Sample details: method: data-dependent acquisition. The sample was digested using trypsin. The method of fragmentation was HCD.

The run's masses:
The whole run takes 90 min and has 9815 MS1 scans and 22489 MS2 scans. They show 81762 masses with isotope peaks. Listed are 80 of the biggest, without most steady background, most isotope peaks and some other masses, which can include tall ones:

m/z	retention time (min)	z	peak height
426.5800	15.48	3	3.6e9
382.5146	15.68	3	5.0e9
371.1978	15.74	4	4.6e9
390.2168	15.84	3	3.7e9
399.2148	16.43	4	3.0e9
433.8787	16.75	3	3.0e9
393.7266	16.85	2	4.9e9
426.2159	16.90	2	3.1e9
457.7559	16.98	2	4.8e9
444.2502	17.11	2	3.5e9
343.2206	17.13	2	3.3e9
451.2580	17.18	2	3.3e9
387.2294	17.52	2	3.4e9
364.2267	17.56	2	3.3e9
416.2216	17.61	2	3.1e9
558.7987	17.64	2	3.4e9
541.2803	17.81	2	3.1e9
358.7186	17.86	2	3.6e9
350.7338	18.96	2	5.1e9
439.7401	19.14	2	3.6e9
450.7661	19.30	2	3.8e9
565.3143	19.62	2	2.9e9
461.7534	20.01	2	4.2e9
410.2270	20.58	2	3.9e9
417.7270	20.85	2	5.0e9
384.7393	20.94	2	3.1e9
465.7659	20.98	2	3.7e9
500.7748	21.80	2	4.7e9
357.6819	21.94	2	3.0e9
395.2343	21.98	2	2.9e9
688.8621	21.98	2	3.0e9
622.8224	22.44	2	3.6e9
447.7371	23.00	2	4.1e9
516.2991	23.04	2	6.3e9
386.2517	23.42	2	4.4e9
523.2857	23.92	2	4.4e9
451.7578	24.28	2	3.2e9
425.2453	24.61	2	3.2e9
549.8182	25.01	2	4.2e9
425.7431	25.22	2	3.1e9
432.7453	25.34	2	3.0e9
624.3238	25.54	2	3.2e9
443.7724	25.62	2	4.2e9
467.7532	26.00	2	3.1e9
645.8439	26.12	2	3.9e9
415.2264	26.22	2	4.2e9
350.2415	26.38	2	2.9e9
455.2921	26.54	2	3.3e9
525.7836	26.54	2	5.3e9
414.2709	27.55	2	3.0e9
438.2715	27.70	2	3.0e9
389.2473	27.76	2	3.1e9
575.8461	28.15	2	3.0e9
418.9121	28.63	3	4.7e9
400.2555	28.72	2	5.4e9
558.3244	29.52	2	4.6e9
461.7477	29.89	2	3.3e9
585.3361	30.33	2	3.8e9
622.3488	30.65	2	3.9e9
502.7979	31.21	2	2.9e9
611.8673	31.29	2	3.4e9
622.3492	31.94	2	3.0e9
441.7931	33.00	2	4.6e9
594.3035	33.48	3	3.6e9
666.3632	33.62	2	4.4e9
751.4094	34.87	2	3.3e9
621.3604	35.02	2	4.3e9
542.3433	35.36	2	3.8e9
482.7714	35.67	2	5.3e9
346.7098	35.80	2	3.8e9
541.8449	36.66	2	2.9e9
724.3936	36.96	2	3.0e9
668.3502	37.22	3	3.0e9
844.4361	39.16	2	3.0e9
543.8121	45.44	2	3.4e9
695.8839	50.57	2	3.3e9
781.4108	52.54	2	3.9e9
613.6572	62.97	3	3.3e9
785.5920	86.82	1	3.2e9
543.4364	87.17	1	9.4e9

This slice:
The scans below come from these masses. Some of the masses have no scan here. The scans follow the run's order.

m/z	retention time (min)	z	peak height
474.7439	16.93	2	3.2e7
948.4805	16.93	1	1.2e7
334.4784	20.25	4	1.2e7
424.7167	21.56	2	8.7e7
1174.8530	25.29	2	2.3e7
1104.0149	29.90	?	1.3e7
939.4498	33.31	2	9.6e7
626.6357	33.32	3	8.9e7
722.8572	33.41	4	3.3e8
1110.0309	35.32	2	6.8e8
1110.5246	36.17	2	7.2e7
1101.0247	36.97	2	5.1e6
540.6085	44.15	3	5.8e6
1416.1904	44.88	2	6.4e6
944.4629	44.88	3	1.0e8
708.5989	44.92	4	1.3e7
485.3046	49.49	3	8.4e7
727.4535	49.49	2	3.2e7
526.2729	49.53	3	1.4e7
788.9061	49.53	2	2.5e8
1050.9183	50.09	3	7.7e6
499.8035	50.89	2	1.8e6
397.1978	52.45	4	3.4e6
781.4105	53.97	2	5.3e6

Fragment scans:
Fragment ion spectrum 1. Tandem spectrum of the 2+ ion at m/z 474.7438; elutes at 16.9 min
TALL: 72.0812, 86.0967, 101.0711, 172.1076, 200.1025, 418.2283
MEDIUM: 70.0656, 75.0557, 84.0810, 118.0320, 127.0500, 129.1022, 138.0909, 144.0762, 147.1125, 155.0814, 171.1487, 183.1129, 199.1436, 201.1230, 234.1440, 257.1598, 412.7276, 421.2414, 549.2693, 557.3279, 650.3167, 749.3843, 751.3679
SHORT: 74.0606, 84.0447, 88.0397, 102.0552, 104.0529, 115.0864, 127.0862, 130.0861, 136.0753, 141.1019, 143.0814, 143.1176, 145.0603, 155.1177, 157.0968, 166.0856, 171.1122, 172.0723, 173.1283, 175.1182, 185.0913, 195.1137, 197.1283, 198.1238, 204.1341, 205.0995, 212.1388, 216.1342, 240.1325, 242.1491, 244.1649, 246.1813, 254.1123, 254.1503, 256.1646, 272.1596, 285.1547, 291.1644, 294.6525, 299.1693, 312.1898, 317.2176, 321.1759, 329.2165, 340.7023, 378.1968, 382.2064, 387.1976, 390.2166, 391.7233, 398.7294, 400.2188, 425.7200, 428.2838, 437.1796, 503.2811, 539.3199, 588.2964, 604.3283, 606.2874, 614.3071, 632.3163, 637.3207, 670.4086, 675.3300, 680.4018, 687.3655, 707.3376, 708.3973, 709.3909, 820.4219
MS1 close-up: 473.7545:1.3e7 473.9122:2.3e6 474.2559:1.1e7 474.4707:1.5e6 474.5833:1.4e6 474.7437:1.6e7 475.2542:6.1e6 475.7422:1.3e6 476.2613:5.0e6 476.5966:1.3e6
Peaks accounted for: {"y1 +K": 147.1125, "y2 +S": 234.1440, "y3 +S": 321.1759, "y4 +P": 418.2283, "y5 +M": 549.2693, "y6 +T": 650.3167, "y7 +V": 749.3843, "y8 +A": 820.4219, "b2 +(+57.02)-AA": 200.1025, "b3 +V": 299.1693, "b4 +T": 400.2188, "y1-H2O": 129.1022, "y1-NH3": 130.0861, "y2-H2O": 216.1342, "b4-H2O": 382.2064, "a1": 101.0711, "a2": 172.1076, "int AV-CO": 143.1176, "int PS-CO": 157.0968, "int AV": 171.1122, "int VT-CO": 173.1283, "int VT-H2O": 183.1129, "int PS": 185.0913, "int VT": 201.1230, "int AVT-H2O": 254.1503, "int AVT": 272.1596, "imm. P": 70.0656, "imm. V": 72.0812, "imm. T": 74.0606, "imm. K-NH3": 84.0810, "imm. M": 104.0529}
Potential peptides:
  (+57.02)-AAVTMPSSK (0.85)

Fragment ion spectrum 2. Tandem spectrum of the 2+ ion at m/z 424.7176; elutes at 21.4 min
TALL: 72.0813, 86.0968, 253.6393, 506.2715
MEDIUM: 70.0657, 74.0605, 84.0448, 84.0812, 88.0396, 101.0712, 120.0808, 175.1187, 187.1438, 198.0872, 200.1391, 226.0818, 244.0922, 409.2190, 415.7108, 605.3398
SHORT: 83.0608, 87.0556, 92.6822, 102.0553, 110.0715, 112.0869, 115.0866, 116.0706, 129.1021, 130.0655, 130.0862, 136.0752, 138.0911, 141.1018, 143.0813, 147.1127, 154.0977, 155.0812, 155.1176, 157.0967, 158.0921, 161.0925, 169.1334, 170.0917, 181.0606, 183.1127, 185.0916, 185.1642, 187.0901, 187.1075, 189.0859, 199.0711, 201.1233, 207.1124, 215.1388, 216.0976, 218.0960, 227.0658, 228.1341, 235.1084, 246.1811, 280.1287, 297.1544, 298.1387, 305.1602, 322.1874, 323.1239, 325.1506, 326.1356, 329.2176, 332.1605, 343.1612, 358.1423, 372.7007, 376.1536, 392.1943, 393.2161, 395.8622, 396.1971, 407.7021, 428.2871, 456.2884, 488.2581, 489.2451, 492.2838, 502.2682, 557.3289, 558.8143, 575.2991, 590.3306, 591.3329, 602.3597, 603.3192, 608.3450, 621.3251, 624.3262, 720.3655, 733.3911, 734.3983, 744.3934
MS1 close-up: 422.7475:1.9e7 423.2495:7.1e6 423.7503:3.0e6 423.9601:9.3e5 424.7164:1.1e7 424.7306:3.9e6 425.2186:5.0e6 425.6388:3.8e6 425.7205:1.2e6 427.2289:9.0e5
Peaks accounted for: -
Potential peptides: no confident match

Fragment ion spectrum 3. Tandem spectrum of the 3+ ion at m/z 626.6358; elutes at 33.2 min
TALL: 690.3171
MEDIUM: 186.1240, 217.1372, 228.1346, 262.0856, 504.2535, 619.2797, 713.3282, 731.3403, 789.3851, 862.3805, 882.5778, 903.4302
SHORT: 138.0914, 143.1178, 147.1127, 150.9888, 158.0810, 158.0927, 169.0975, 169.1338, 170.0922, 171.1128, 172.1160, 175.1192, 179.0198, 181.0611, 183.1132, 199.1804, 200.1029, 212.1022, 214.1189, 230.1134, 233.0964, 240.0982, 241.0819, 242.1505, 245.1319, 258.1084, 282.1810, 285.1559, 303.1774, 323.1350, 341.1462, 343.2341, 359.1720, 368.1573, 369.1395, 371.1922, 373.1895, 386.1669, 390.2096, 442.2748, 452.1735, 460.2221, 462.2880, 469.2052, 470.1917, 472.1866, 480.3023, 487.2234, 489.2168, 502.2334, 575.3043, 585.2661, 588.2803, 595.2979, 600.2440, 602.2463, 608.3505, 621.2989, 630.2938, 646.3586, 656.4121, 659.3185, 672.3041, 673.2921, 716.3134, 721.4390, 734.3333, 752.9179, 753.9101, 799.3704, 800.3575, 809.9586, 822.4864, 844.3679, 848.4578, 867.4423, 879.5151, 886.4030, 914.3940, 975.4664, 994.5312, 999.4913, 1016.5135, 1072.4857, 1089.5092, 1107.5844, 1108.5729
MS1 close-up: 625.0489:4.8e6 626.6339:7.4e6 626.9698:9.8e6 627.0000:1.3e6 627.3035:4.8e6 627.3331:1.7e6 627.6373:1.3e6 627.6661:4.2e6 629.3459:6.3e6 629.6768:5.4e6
Peaks accounted for: {"y1 +R": 175.1192, "y3 +GA": 303.1774, "y4 +S": 390.2096, "y5 +N": 504.2535, "y6 +D": 619.2797, "y7 +A": 690.3171, "y8 +V": 789.3851, "y9 +N": 903.4302, "y10 +L": 1016.5135, "b2 +MI": 245.1319, "b3 +Q": 373.1895, "b4 +E": 502.2334, "b5 +Q": 630.2938, "b6 +T": 731.3403, "b7 +M": 862.3805, "b8 +L": 975.4664, "b9 +N": 1089.5092, "y1-NH3": 158.0927, "y5-NH3": 487.2234, "y7-H2O": 672.3041, "y7-NH3": 673.2921, "y9-NH3": 886.4030, "y10-NH3": 999.4913, "b6-H2O": 713.3282, "b7-H2O": 844.3679, "b9-NH3": 1072.4857, "a2": 217.1372, "int VA-CO": 143.1178, "int VA": 171.1128, "int NV-CO": 186.1240, "int QT-H2O": 212.1022, "int NV": 214.1189, "int LN": 228.1346, "int QT": 230.1134, "int TM": 233.0964, "int QE-H2O": 240.0982, "int IQ": 242.1505, "int QE": 258.1084, "int NVA": 285.1559, "int MLN": 359.1720, "int QEQ-H2O": 368.1573, "int IQE": 371.1922, "int QEQ": 386.1669, "int TMLN": 460.2221}
Potential peptides:
  MIQEQTMLNVADNSGAR (0.99)

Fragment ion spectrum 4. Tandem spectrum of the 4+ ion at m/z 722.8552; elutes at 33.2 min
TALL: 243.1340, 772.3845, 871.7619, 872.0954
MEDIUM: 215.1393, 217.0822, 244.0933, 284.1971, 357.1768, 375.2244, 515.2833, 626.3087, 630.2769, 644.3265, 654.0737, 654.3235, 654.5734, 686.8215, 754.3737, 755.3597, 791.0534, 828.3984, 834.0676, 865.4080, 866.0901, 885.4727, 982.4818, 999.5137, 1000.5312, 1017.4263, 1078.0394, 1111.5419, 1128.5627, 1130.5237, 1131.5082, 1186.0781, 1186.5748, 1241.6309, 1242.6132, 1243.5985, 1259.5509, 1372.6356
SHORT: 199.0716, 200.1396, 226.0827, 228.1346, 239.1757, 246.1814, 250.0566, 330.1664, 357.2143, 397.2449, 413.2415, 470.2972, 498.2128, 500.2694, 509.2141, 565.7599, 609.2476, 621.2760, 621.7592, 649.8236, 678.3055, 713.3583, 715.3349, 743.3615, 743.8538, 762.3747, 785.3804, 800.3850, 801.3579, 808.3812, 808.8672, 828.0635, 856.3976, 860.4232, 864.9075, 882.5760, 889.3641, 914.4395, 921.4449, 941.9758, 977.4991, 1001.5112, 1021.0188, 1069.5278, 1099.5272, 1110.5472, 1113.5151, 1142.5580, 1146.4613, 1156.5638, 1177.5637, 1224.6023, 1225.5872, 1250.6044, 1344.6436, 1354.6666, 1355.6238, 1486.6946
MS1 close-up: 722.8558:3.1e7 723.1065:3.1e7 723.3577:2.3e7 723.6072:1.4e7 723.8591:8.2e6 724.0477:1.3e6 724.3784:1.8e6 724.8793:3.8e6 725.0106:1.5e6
Peaks accounted for: {"y2 +VK": 246.1814, "y3 +E": 375.2244, "b3 +AVI": 284.1971, "b4 +E": 413.2415, "b5 +S": 500.2694, "b7 +EN": 743.3615, "b11": 1243.5985, "b13 +DQ": 1486.6946, "b13²⁺": 743.8538, "b14²⁺ +L": 800.3850, "b16²⁺ +LE": 921.4449, "y3-H2O": 357.2143, "y17-H2O²⁺": 1021.0188, "y20-H2O²⁺": 1186.0781, "y20-NH3²⁺": 1186.5748, "b11-H2O": 1225.5872}
Potential peptides:
  AVIESENSAE(+57.02)RDQLLENLQEGMEVK (0.15)
  AVIESENSAERD(+57.02)QLLENLQEGMEVK (0.10)
  AVIESE(+57.02)NSAERDQLLENLQEGMEVK (0.05)

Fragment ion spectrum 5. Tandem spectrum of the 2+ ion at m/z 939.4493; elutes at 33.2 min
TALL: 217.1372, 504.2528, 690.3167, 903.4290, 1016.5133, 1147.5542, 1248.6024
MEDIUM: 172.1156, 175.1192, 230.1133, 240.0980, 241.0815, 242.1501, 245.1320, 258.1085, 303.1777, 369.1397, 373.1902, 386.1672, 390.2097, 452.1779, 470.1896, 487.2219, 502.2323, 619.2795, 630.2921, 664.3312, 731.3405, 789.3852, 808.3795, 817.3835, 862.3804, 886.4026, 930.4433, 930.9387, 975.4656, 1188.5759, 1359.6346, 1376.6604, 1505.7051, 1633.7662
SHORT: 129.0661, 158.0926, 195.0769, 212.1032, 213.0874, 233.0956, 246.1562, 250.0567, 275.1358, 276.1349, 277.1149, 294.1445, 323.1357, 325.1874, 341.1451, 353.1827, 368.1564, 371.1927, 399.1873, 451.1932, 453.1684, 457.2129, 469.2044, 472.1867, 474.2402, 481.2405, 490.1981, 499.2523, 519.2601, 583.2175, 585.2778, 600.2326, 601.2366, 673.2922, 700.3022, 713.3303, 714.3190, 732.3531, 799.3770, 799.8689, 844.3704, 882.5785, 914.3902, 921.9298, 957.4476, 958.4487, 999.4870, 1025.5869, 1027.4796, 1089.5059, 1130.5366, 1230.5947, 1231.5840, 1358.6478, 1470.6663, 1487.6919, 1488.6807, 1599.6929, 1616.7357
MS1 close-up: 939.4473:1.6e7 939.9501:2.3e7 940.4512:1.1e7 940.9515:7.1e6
The same neutral mass as scan 3, at another charge and at about the same time. Shared peaks include scan 3's y3, y4, y5, y6, y7, y8, y9 and y10.
Peaks accounted for: {"y1 +R": 175.1192, "y2 +A": 246.1562, "y3 +G": 303.1777, "y4 +S": 390.2097, "y5 +N": 504.2528, "y6 +D": 619.2795, "y7 +A": 690.3167, "y8 +V": 789.3852, "y9 +N": 903.4290, "y10 +L": 1016.5133, "y11 +M": 1147.5542, "y12 +T": 1248.6024, "y13 +Q": 1376.6604, "y14 +E": 1505.7051, "y15 +Q": 1633.7662, "y15²⁺": 817.3835, "b2 +MI": 245.1320, "b3 +Q": 373.1902, "b4 +E": 502.2323, "b5 +Q": 630.2921, "b6 +T": 731.3405, "b7 +M": 862.3804, "b8 +L": 975.4656, "b9 +N": 1089.5059, "b10 +V": 1188.5759, "b13 +ADN": 1488.6807, "y1-NH3": 158.0926, "y5-NH3": 487.2219, "y7-NH3": 673.2922, "y9-NH3": 886.4026, "y10-NH3": 999.4870, "y11-NH3": 1130.5366, "y12-H2O": 1230.5947, "y12-NH3": 1231.5840, "y13-H2O": 1358.6478, "y13-NH3": 1359.6346, "y14-H2O": 1487.6919, "y15-NH3": 1616.7357, "y15-H2O²⁺": 808.3795, "b6-H2O": 713.3303, "b6-NH3": 714.3190, "b7-H2O": 844.3704, "b8-H2O": 957.4476, "b13-H2O": 1470.6663, "a2": 217.1372, "a4": 474.2402, "parent-H2O²⁺": 930.4433, "parent-NH3²⁺": 930.9387, "int GA": 129.0661, "int QT-H2O": 212.1032, "int QT": 230.1133, "int TM": 233.0956, "int QE-H2O": 240.0980, "int IQ": 242.1501, "int QE": 258.1085, "int IQE-H2O": 353.1827, "int QEQ-H2O": 368.1564, "int IQE": 371.1927, "int QEQ": 386.1672, "int EQTM": 490.1981, "int IQEQ": 499.2523, "b8-H2O M+1": 958.4487}
Potential peptides:
  MIQEQTMLNVADNSGAR (0.99)

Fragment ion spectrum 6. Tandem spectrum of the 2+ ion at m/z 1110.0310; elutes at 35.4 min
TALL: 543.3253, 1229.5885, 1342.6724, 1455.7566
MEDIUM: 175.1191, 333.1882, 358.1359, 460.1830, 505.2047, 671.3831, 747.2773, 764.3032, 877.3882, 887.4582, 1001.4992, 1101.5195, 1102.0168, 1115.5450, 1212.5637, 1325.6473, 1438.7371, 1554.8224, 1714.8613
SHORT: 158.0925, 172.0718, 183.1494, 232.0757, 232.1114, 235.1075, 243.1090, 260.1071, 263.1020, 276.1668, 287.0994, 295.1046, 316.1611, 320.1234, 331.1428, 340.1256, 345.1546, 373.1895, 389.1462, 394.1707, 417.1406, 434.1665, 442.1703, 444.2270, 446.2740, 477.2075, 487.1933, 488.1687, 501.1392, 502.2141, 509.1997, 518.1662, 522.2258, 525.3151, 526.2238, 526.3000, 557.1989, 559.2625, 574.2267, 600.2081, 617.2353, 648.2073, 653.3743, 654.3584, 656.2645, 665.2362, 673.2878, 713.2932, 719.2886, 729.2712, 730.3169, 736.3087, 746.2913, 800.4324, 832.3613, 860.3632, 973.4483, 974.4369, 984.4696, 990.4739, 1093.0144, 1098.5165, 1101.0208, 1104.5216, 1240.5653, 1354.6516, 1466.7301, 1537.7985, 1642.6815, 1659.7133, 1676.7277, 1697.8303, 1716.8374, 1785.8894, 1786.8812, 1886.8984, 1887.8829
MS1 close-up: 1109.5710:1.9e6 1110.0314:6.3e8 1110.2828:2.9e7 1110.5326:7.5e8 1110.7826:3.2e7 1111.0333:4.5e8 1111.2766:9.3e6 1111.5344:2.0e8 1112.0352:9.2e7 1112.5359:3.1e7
Peaks accounted for: {"y1 +R": 175.1191, "y2 +T": 276.1668, "y3 +G": 333.1882, "y4 +I": 446.2740, "y5 +P": 543.3253, "y6 +Q": 671.3831, "y7 +E": 800.4324, "y8 +S": 887.4582, "y9 +N": 1001.4992, "y10 +N": 1115.5450, "y11 +N": 1229.5885, "y12 +L": 1342.6724, "y13 +I": 1455.7566, "y14 +V": 1554.8224, "y15 +C(+57.02)": 1714.8613, "y16 +A": 1785.8894, "b2 +FD": 263.1020, "b3 +G": 320.1234, "b4 +N": 434.1665, "b5 +A": 505.2047, "b6 +C(+57.02)": 665.2362, "b7 +V": 764.3032, "b8 +I": 877.3882, "b9 +L": 990.4739, "b10 +N": 1104.5216, "b15": 1676.7277, "y1-NH3": 158.0925, "y3-NH3": 316.1611, "y5-H2O": 525.3151, "y5-NH3": 526.3000, "y6-H2O": 653.3743, "y6-NH3": 654.3584, "y9-NH3": 984.4696, "y10-NH3": 1098.5165, "y11-NH3": 1212.5637, "y12-NH3": 1325.6473, "y13-NH3": 1438.7371, "y14-NH3": 1537.7985, "y15-NH3": 1697.8303, "b4-NH3": 417.1406, "b5-H2O": 487.1933, "b6-NH3": 648.2073, "b7-H2O": 746.2913, "b7-NH3": 747.2773, "b8-NH3": 860.3632, "b9-NH3": 973.4483, "b15-NH3": 1659.7133, "a2": 235.1075, "a5": 477.2075, "a7": 736.3087, "parent-H2O²⁺": 1101.0208, "parent-NH3²⁺": 1101.5195, "int GN": 172.0718, "int AC(+57.02)": 232.0757, "int C(+57.02)V-CO": 232.1114, "int GNA": 243.1090, "int C(+57.02)V": 260.1071, "int DGN": 287.0994, "int AC(+57.02)V": 331.1428, "int DGNA": 358.1359, "int C(+57.02)VI": 373.1895, "int AC(+57.02)VI": 444.2270, "parent-NH3²⁺ M+1": 1102.0168, "y16 M+1": 1786.8812}
Potential peptides:
  FDGNAC(+57.02)VILNNNSEQPIGTR (0.50)
  FDGNAC(+57.02)VLLNNNSEQPIGTR (0.50)

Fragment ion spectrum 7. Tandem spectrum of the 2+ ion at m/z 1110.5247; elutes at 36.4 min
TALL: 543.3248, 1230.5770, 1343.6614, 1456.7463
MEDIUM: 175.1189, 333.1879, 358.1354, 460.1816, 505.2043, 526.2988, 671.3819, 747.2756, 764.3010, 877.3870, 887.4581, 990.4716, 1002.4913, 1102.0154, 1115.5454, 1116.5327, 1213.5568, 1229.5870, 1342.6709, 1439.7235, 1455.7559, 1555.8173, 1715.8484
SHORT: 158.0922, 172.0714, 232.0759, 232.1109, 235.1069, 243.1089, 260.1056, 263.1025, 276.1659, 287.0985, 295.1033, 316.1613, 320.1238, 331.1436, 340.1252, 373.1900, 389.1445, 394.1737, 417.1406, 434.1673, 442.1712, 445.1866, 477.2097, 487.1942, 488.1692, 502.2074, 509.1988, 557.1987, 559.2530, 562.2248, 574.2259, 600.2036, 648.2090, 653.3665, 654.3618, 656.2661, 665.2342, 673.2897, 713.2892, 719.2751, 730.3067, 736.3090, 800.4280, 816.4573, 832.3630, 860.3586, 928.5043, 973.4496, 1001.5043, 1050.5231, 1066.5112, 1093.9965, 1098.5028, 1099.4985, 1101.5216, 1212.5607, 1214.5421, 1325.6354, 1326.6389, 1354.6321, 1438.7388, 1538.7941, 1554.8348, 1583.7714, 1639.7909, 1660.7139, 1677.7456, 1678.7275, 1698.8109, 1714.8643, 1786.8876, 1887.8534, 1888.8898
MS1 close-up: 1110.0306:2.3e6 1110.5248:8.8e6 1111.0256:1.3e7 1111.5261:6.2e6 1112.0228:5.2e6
Peaks accounted for: {"y1 +R": 175.1189, "y2 +T": 276.1659, "y3 +G": 333.1879, "y5 +PI": 543.3248, "y6 +Q": 671.3819, "y7 +E": 800.4280, "y8 +S": 887.4581, "y9 +N(+0.98)": 1002.4913, "y10 +N": 1116.5327, "y11 +N": 1230.5770, "y12 +L": 1343.6614, "y13 +I": 1456.7463, "y14 +V": 1555.8173, "y15 +C(+57.02)": 1715.8484, "y16 +A": 1786.8876, "b2 +FD": 263.1025, "b3 +G": 320.1238, "b4 +N": 434.1673, "b5 +A": 505.2043, "b6 +C(+57.02)": 665.2342, "b7 +V": 764.3010, "b8 +I": 877.3870, "b9 +L": 990.4716, "b17": 1887.8534, "y1-NH3": 158.0922, "y3-NH3": 316.1613, "y5-NH3": 526.2988, "y6-H2O": 653.3665, "y6-NH3": 654.3618, "y10-H2O": 1098.5028, "y10-NH3": 1099.4985, "y11-H2O": 1212.5607, "y11-NH3": 1213.5568, "y12-H2O": 1325.6354, "y12-NH3": 1326.6389, "y13-H2O": 1438.7388, "y13-NH3": 1439.7235, "y14-NH3": 1538.7941, "y15-NH3": 1698.8109, "b4-NH3": 417.1406, "b5-H2O": 487.1942, "b6-NH3": 648.2090, "b7-NH3": 747.2756, "b8-NH3": 860.3586, "b9-NH3": 973.4496, "b15-NH3": 1660.7139, "a2": 235.1069, "a5": 477.2097, "a7": 736.3090, "parent-H2O²⁺": 1101.5216, "parent-NH3²⁺": 1102.0154, "int GN": 172.0714, "int AC(+57.02)": 232.0759, "int C(+57.02)V-CO": 232.1109, "int GNA": 243.1089, "int C(+57.02)V": 260.1056, "int DGN": 287.0985, "int AC(+57.02)V": 331.1436, "int DGNA": 358.1354, "int C(+57.02)VI": 373.1900, "int NAC(+57.02)V": 445.1866}
Potential peptides:
  FDGNAC(+57.02)VILNNN(+0.98)SEQPIGTR (0.40)
  FDGNAC(+57.02)VLLNNN(+0.98)SEQPIGTR (0.40)
  FDGNAC(+57.02)VILNN(+0.98)NSEQPIGTR (0.10)
  FDGNAC(+57.02)VILN(+0.98)NNSEQPIGTR (0.05)

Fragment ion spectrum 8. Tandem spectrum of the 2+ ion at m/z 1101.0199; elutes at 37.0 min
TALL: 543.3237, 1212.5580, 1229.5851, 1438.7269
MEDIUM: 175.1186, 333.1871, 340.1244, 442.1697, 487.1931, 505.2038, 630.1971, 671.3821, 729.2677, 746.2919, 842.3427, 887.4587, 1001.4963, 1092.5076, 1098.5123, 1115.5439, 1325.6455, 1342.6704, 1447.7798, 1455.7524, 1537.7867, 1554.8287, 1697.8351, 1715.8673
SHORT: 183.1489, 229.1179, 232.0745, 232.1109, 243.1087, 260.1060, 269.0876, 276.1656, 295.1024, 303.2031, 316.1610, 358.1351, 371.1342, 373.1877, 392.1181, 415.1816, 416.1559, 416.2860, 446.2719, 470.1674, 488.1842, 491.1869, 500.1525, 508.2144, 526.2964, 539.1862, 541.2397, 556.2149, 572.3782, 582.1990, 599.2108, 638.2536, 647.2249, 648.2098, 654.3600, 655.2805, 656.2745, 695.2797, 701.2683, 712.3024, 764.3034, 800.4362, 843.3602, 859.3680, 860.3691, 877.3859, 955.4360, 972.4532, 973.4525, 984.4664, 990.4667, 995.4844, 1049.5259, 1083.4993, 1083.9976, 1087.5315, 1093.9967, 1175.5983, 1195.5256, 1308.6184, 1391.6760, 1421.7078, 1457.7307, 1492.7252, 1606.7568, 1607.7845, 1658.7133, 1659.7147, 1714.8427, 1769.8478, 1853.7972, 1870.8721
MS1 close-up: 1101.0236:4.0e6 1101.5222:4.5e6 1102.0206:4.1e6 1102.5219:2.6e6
Peaks accounted for: {"y1 +R": 175.1186, "y2 +T": 276.1656, "y3 +G": 333.1871, "y4 +I": 446.2719, "y5 +P": 543.3237, "y6 +Q": 671.3821, "y8 +SE": 887.4587, "y9 +N": 1001.4963, "y10 +N": 1115.5439, "y11 +N": 1229.5851, "y12 +L": 1342.6704, "y13 +I": 1455.7524, "y14 +V": 1554.8287, "y15 +C(+57.02)": 1714.8427, "b4": 416.1559, "b5 +A": 487.1931, "b6 +C(+57.02)": 647.2249, "b7 +V": 746.2919, "b8 +I": 859.3680, "b9 +L": 972.4532, "b15": 1658.7133, "y3-NH3": 316.1610, "y5-NH3": 526.2964, "y6-NH3": 654.3600, "y9-NH3": 984.4664, "y10-NH3": 1098.5123, "y11-NH3": 1212.5580, "y12-NH3": 1325.6455, "y13-NH3": 1438.7269, "y14-NH3": 1537.7867, "y15-NH3": 1697.8351, "b5-NH3": 470.1674, "b6-NH3": 630.1971, "b7-NH3": 729.2677, "b8-NH3": 842.3427, "b9-NH3": 955.4360, "parent-NH3²⁺": 1092.5076, "int AC(+57.02)": 232.0745, "int C(+57.02)V-CO": 232.1109, "int GNA": 243.1087, "int C(+57.02)V": 260.1060, "int D(-18.01)GN": 269.0876, "int D(-18.01)GNA": 340.1244, "int C(+57.02)VI": 373.1877, "b8 M+1": 860.3691, "b15 M+1": 1659.7147}
Potential peptides:
  FD(-18.01)GNAC(+57.02)VILNNNSEQPIGTR (0.45)
  FD(-18.01)GNAC(+57.02)VLLNNNSEQPIGTR (0.45)

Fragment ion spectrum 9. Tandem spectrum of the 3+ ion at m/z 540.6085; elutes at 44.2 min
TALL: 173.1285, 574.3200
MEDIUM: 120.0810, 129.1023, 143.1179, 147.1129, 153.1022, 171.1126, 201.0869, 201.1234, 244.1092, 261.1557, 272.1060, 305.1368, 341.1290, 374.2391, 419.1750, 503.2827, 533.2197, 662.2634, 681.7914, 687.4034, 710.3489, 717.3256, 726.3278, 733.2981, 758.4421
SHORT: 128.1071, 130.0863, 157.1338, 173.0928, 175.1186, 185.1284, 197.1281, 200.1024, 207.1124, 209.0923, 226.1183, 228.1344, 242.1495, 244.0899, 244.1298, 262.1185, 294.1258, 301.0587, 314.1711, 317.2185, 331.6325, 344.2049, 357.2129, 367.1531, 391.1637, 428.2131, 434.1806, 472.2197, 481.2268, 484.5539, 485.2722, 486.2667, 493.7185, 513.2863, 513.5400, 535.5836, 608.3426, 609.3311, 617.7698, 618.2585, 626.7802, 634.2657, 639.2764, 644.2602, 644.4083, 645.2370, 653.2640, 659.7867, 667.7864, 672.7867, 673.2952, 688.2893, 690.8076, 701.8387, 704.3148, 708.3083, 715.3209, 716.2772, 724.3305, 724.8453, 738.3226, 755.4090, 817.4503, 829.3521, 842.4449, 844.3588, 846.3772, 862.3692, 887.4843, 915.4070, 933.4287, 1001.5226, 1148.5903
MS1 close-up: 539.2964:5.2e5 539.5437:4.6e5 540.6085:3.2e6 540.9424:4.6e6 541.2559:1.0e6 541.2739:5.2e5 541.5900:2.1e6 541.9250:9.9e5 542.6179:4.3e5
Peaks accounted for: -
Potential peptides: no reliable match

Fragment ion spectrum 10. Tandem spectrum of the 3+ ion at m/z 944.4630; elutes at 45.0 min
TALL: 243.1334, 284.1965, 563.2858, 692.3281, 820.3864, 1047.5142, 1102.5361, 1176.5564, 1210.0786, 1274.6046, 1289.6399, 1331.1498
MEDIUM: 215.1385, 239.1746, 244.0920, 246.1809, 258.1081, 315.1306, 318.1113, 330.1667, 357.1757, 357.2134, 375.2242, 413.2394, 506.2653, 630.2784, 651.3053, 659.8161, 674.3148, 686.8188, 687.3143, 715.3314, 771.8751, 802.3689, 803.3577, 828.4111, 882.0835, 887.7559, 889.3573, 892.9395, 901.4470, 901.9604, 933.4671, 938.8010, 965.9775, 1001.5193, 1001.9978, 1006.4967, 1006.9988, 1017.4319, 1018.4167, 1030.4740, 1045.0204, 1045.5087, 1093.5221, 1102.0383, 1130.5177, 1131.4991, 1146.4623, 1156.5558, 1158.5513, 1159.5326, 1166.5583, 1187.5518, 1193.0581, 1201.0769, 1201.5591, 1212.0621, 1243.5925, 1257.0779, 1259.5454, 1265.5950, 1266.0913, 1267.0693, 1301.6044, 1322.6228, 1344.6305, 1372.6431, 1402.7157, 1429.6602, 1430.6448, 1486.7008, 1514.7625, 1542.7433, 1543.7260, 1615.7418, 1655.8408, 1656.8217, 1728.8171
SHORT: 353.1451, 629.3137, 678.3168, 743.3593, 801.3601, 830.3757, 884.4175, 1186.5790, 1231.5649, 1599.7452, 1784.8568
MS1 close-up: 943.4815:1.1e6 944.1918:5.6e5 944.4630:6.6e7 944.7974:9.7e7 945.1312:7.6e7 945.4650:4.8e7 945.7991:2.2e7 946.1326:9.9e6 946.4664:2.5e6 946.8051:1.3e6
Peaks accounted for: {"y2 +VK": 246.1809, "y3 +E": 375.2242, "y4 +M": 506.2653, "y5 +G": 563.2858, "y6 +E": 692.3281, "y7 +Q": 820.3864, "y8 +L": 933.4671, "y9 +N": 1047.5142, "y10 +E": 1176.5564, "y11 +L": 1289.6399, "y12 +L": 1402.7157, "y15²⁺ +RDQ": 901.4470, "y16²⁺ +E": 965.9775, "y18²⁺ +SA": 1045.0204, "y19²⁺ +N": 1102.0383, "y20²⁺ +E": 1166.5583, "y21²⁺ +S": 1210.0786, "y22²⁺ +E": 1274.6046, "y23²⁺ +I": 1331.1498, "y23³⁺": 887.7559, "b3 +AVI": 284.1965, "b4 +E": 413.2394, "b6 +SE": 629.3137, "b7 +N": 743.3593, "b8 +S": 830.3757, "b10 +AE": 1030.4740, "b11 +R": 1186.5790, "b12 +D": 1301.6044, "b12²⁺": 651.3053, "b13 +Q": 1429.6602, "b13²⁺": 715.3314, "b14 +L": 1542.7433, "b14²⁺": 771.8751, "b15 +L": 1655.8408, "b15²⁺": 828.4111, "b16 +E": 1784.8568, "b16²⁺": 892.9395, "b18²⁺ +NL": 1006.4967, "y3-H2O": 357.2134, "y6-H2O": 674.3148, "y7-H2O": 802.3689, "y7-NH3": 803.3577, "y10-H2O": 1158.5513, "y10-NH3": 1159.5326, "y19-NH3²⁺": 1093.5221, "y21-H2O²⁺": 1201.0769, "y21-NH3²⁺": 1201.5591, "y22-H2O²⁺": 1265.5950, "y22-NH3²⁺": 1266.0913, "y23-NH3²⁺": 1322.6228, "b16-NH3²⁺": 884.4175, "parent-NH3³⁺": 938.8010, "int IE-CO": 215.1385, "int IE": 243.1334, "int EN": 244.0920, "int QE": 258.1081, "int QEG": 315.1306, "int EGM": 318.1113, "int IES": 330.1667, "int DQL": 357.1757, "b18²⁺ M+1": 1006.9988, "y19²⁺ M+1": 1102.5361}
Potential peptides:
  AVIESENSAERDQLLENLQEGMEVK (0.99)

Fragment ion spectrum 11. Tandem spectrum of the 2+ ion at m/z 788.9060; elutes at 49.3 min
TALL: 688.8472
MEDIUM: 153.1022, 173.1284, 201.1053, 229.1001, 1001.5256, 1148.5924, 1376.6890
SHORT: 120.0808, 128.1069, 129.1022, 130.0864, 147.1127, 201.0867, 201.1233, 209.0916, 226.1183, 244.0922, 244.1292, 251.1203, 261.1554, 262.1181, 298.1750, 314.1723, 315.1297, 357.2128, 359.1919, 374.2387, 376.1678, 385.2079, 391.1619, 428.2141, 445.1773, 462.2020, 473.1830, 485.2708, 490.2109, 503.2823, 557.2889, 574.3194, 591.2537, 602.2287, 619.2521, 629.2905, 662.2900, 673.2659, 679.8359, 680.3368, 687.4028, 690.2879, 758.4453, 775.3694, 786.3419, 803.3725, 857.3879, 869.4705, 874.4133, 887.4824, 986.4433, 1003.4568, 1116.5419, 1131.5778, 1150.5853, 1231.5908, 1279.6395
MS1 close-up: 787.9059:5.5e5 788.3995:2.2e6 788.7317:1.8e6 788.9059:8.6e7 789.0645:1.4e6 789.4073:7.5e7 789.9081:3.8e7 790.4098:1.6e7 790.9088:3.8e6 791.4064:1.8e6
Peaks accounted for: {"y1 +K": 147.1127, "y2 +N": 261.1554, "y3 +L": 374.2387, "y4 +E": 503.2823, "y5 +A": 574.3194, "y6 +L": 687.4028, "y7 +A": 758.4453, "y8 +E": 887.4824, "y9 +N": 1001.5256, "y10 +F": 1148.5924, "y11 +M": 1279.6395, "y12 +P": 1376.6890, "y12²⁺": 688.8472, "b2 +TV": 201.1233, "b3 +P": 298.1750, "y1-H2O": 129.1022, "y1-NH3": 130.0864, "y2-NH3": 244.1292, "y3-NH3": 357.2128, "y4-H2O": 485.2708, "y5-NH3": 557.2889, "y8-H2O": 869.4705, "y10-NH3": 1131.5778, "y12-H2O²⁺": 679.8359, "y12-NH3²⁺": 680.3368, "a2": 173.1284, "int EA": 201.0867, "int PM-CO": 201.1053, "int PM": 229.1001, "int NE": 244.0922, "int FN": 262.1181, "int EAL": 314.1723, "int NEA": 315.1297, "int PMF": 376.1678, "int EALA": 385.2079, "int FNE": 391.1619, "int NEAL": 428.2141, "int PMFN": 490.2109, "int PMFNE": 619.2521, "int PMFNEA": 690.2879, "imm. F": 120.0808}
Potential peptides:
  TVPMFNEALAELNK (0.99)

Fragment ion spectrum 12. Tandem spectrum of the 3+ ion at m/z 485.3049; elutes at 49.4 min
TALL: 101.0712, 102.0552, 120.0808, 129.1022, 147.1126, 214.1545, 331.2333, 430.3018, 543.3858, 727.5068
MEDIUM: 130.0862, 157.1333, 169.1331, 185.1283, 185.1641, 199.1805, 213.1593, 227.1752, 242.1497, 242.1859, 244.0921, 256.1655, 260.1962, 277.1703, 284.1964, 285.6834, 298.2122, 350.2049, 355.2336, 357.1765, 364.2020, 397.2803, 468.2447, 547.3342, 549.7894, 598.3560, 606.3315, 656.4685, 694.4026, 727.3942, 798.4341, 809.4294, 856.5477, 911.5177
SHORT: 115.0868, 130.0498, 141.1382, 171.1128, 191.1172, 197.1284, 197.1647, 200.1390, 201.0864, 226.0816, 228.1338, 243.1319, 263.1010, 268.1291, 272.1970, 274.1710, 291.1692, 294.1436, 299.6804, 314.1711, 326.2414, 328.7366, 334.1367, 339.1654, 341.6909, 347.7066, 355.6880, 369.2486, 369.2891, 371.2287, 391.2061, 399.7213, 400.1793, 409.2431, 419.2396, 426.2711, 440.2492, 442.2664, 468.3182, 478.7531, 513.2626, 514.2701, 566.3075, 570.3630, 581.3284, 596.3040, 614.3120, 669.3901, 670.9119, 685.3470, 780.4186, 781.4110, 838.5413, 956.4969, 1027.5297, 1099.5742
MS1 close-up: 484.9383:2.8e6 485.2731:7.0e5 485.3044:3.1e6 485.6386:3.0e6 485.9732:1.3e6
Peaks accounted for: {"y1 +K": 147.1126, "y2 +L": 260.1962, "y3 +A": 331.2333, "y4 +V": 430.3018, "y5 +L": 543.3858, "y5²⁺": 272.1970, "y6 +L": 656.4685, "y6²⁺": 328.7366, "y7 +A": 727.5068, "y8 +E": 856.5477, "y12²⁺": 670.9119, "b2 +LK": 242.1859, "b3 +E": 371.2287, "b5 +NL": 598.3560, "b5²⁺": 299.6804, "b6 +E": 727.3942, "b6²⁺": 364.2020, "b7 +A": 798.4341, "b7²⁺": 399.7213, "b8 +L": 911.5177, "y1-H2O": 129.1022, "y1-NH3": 130.0862, "y8-H2O": 838.5413, "b4-NH3": 468.2447, "b5-NH3": 581.3284, "b5-NH3²⁺": 291.1692, "b6-NH3²⁺": 355.6880, "b7-H2O": 780.4186, "b7-NH3": 781.4110, "b7-NH3²⁺": 391.2061, "a5": 570.3630, "int LVA": 284.1964, "int ALL": 298.2122, "int LEA": 314.1711, "int LLV": 326.2414, "int ENL-H2O": 339.1654, "int ENL": 357.1765, "int ALLV": 397.2803, "imm. E": 102.0552}
Potential peptides:
  LKENLEALLVALK (0.99)

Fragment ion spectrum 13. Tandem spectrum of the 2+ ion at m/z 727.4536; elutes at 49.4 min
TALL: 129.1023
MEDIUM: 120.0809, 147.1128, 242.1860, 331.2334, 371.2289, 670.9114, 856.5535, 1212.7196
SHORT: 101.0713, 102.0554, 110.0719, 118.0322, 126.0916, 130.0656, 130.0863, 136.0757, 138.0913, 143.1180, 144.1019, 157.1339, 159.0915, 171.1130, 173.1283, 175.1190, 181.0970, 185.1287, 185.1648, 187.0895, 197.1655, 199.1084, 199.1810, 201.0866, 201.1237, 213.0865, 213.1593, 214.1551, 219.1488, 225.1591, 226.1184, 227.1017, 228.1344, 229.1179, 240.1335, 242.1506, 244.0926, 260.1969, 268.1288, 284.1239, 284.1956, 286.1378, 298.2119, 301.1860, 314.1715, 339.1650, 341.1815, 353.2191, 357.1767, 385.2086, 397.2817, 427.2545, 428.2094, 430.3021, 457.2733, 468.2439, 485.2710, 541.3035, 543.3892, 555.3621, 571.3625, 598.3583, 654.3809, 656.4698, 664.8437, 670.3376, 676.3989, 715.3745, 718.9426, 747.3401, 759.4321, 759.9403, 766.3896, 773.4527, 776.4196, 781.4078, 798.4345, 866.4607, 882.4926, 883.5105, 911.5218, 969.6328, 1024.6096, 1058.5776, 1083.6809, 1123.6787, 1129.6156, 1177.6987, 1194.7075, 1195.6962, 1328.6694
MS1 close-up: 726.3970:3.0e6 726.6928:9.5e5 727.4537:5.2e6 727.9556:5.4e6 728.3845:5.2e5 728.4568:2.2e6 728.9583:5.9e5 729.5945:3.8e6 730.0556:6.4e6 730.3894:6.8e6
The same neutral mass as scan 12, in a different charge state and at about the same time. Recurring here: scan 12's y1, y2, y3, y4, y5, y6, y8 and y12²⁺.
Peaks accounted for: {"y1 +K": 147.1128, "y2 +L": 260.1969, "y3 +A": 331.2334, "y4 +V": 430.3021, "y5 +L": 543.3892, "y6 +L": 656.4698, "y8 +EA": 856.5535, "y9 +L": 969.6328, "y10 +N": 1083.6809, "y11 +E": 1212.7196, "y12²⁺ +K": 670.9114, "b2 +LK": 242.1860, "b3 +E": 371.2289, "b4 +N": 485.2710, "b5 +L": 598.3583, "b7 +EA": 798.4345, "b8 +L": 911.5218, "b9 +L": 1024.6096, "b10 +V": 1123.6787, "b11 +A": 1194.7075, "y1-H2O": 129.1023, "y1-NH3": 130.0863, "y11-NH3": 1195.6962, "b2-NH3": 225.1591, "b3-H2O": 353.2191, "b4-NH3": 468.2439, "b7-NH3": 781.4078, "a4": 457.2733, "parent-NH3²⁺": 718.9426, "int LVA": 284.1956, "int ALL": 298.2119, "int LEA": 314.1715, "int ENL-H2O": 339.1650, "int ENL": 357.1767, "int ALLV": 397.2817, "int LEAL": 427.2545, "imm. E": 102.0554}
Potential peptides:
  LKENLEALLVALK (0.99)

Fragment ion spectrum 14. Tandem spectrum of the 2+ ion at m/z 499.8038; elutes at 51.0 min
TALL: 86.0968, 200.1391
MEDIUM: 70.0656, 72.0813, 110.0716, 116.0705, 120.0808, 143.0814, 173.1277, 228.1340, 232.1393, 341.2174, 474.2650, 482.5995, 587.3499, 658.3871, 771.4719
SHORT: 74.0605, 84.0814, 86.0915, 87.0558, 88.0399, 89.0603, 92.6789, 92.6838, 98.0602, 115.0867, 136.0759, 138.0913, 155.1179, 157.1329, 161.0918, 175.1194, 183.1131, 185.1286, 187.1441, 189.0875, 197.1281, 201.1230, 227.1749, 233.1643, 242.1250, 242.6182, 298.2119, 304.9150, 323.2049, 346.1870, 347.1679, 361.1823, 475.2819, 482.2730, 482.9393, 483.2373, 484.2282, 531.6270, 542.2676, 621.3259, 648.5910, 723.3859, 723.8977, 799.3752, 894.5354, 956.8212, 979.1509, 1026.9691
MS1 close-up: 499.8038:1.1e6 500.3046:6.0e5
Peaks accounted for: {"y1 +R": 175.1194, "y2 +G": 232.1393, "y3 +E": 361.1823, "y4 +L": 474.2650, "y5 +L": 587.3499, "y6 +A": 658.3871, "y7 +L": 771.4719, "b2 +NL": 228.1340, "b3 +L": 341.2174, "b3-H2O": 323.2049, "a1": 87.0558, "a2": 200.1391, "int LA-CO": 157.1329, "int LA": 185.1286, "int LL": 227.1749, "int LLA": 298.2119, "imm. L/I": 86.0968}
Potential peptides:
  NLLALLEGR (0.99)

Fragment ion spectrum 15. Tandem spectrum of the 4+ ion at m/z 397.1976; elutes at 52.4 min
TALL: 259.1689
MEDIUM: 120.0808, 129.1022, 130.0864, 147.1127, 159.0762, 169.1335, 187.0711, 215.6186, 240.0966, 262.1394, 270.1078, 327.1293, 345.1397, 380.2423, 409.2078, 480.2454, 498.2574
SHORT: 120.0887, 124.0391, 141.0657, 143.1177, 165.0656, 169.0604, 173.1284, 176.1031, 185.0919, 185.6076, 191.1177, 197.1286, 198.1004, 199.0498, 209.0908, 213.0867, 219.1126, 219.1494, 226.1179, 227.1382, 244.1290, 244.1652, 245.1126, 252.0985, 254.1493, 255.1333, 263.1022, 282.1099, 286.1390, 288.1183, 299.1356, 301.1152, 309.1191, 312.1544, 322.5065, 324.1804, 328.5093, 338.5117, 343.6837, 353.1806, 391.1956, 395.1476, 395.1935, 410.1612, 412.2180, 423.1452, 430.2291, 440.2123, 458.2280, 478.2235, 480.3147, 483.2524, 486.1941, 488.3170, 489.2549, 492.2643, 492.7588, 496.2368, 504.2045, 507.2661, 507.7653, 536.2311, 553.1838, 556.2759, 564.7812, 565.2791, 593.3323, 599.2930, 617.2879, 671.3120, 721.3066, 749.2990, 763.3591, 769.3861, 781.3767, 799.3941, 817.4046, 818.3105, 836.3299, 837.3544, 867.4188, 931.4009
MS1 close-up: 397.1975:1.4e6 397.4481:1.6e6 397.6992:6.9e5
Peaks accounted for: {"y1 +K": 147.1127, "y4 +AFD(+23.96)": 504.2045, "y5 +I": 617.2879, "y7 +SL": 817.4046, "y7²⁺": 409.2078, "y9²⁺ +PV": 507.2661, "y10²⁺ +D": 564.7812, "b2 +DA": 187.0711, "b3 +T": 288.1183, "b4 +G": 345.1397, "b5 +I": 458.2280, "y1-H2O": 129.1022, "y1-NH3": 130.0864, "y4-H2O": 486.1941, "y7-H2O": 799.3941, "y9-H2O²⁺": 498.2574, "b2-H2O": 169.0604, "b3-H2O": 270.1078, "b4-H2O": 327.1293, "b5-H2O": 440.2123, "a2": 159.0762, "a5": 430.2291, "int GID": 286.1390, "int DPV": 312.1544, "imm. F": 120.0808, "y9²⁺ M+1": 507.7653, "y10²⁺ M+1": 565.2791}
Potential peptides:
  DATGIDPVSLIAFDK with an aluminium ion in place of three protons (+23.958 Da); the site is not settled (0.90)

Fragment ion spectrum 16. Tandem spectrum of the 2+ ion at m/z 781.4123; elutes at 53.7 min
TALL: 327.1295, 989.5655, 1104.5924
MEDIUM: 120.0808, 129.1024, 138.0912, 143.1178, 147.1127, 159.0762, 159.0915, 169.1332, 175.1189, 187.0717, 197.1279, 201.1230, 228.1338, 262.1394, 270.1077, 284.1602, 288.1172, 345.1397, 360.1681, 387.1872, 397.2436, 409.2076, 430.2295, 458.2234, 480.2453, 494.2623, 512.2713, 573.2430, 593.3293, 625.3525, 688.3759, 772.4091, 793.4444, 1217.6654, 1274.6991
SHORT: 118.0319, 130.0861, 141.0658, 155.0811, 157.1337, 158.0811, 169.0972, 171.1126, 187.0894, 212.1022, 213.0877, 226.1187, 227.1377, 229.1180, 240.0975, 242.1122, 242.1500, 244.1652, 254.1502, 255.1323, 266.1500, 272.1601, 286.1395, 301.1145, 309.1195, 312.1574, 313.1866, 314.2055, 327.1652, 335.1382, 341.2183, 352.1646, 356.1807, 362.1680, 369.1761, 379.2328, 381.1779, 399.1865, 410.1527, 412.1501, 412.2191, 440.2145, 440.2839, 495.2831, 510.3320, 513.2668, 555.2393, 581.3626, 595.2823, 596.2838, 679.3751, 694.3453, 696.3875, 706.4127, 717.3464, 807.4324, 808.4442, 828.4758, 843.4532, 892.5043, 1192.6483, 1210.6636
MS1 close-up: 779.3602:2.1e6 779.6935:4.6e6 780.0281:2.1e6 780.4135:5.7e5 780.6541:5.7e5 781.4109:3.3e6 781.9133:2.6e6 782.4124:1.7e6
Relative to scan 15, the neutral mass is about 23.95 Da lighter. Recurring here: that scan's b2, b3, b4, b5 and y1. Shifted by that mass, divided by the ion's charge: scan 15's y4 to 480.2453, y5 to 593.3293, y7 to 793.4444, y9²⁺ to 495.2831.
Peaks accounted for: {"y1 +K": 147.1127, "y2 +D": 262.1394, "y3 +F": 409.2076, "y4 +A": 480.2453, "y5 +I": 593.3293, "y6 +L": 706.4127, "y7 +S": 793.4444, "y8 +V": 892.5043, "y9 +P": 989.5655, "y9²⁺": 495.2831, "y10 +D": 1104.5924, "y11 +I": 1217.6654, "y12 +G": 1274.6991, "y13²⁺ +T": 688.3759, "b2 +DA": 187.0717, "b3 +T": 288.1172, "b4 +G": 345.1397, "b5 +I": 458.2234, "y1-H2O": 129.1024, "y1-NH3": 130.0861, "y13-H2O²⁺": 679.3751, "b3-H2O": 270.1077, "b4-H2O": 327.1295, "b5-H2O": 440.2145, "b6-H2O": 555.2393, "a2": 159.0762, "a5": 430.2295, "parent-H2O²⁺": 772.4091, "int GI-CO": 143.1178, "int PV-CO": 169.1332, "int GI": 171.1126, "int PV": 197.1279, "int SL": 201.1230, "int DP": 213.0877, "int ID": 229.1180, "int TGI-H2O": 254.1502, "int PVS-H2O": 266.1500, "int TGI": 272.1601, "int PVS": 284.1602, "int GID": 286.1395, "int DPV": 312.1574, "int SLI": 314.2055, "int TGID": 387.1872, "int PVSL": 397.2436, "int DPVS": 399.1865, "int PVSLI": 510.3320, "int PVSLIA": 581.3626, "imm. F": 120.0808}
Potential peptides:
  DATGIDPVSLIAFDK (0.99)

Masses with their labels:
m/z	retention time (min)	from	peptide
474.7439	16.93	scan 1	(+57.02)-AAVTMPSSK
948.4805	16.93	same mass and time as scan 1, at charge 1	(+57.02)-AAVTMPSSK
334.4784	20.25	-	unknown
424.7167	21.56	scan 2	unknown
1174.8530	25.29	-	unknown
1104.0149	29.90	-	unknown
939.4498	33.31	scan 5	MIQEQTMLNVADNSGAR
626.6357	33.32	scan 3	MIQEQTMLNVADNSGAR
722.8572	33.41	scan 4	AVIESENSAE(+57.02)RDQLLENLQEGMEVK (only a guess)
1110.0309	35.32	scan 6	FDGNAC(+57.02)VILNNNSEQPIGTR (I or L uncertain)
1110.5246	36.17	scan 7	FDGNAC(+57.02)VILNNN(+0.98)SEQPIGTR (site uncertain)
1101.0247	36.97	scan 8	FD(-18.01)GNAC(+57.02)VILNNNSEQPIGTR (I or L uncertain)
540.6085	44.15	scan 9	unknown
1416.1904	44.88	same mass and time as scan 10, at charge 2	AVIESENSAERDQLLENLQEGMEVK
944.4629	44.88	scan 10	AVIESENSAERDQLLENLQEGMEVK
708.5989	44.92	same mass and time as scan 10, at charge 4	AVIESENSAERDQLLENLQEGMEVK
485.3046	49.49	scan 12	LKENLEALLVALK
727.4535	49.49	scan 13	LKENLEALLVALK
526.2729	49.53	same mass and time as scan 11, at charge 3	TVPMFNEALAELNK
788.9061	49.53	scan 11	TVPMFNEALAELNK
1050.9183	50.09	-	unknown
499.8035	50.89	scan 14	NLLALLEGR
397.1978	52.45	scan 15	DATGIDPVSLIAFDK, carrying an aluminium ion in place of three protons (+23.958 Da) at an undetermined site
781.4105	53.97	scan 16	DATGIDPVSLIAFDK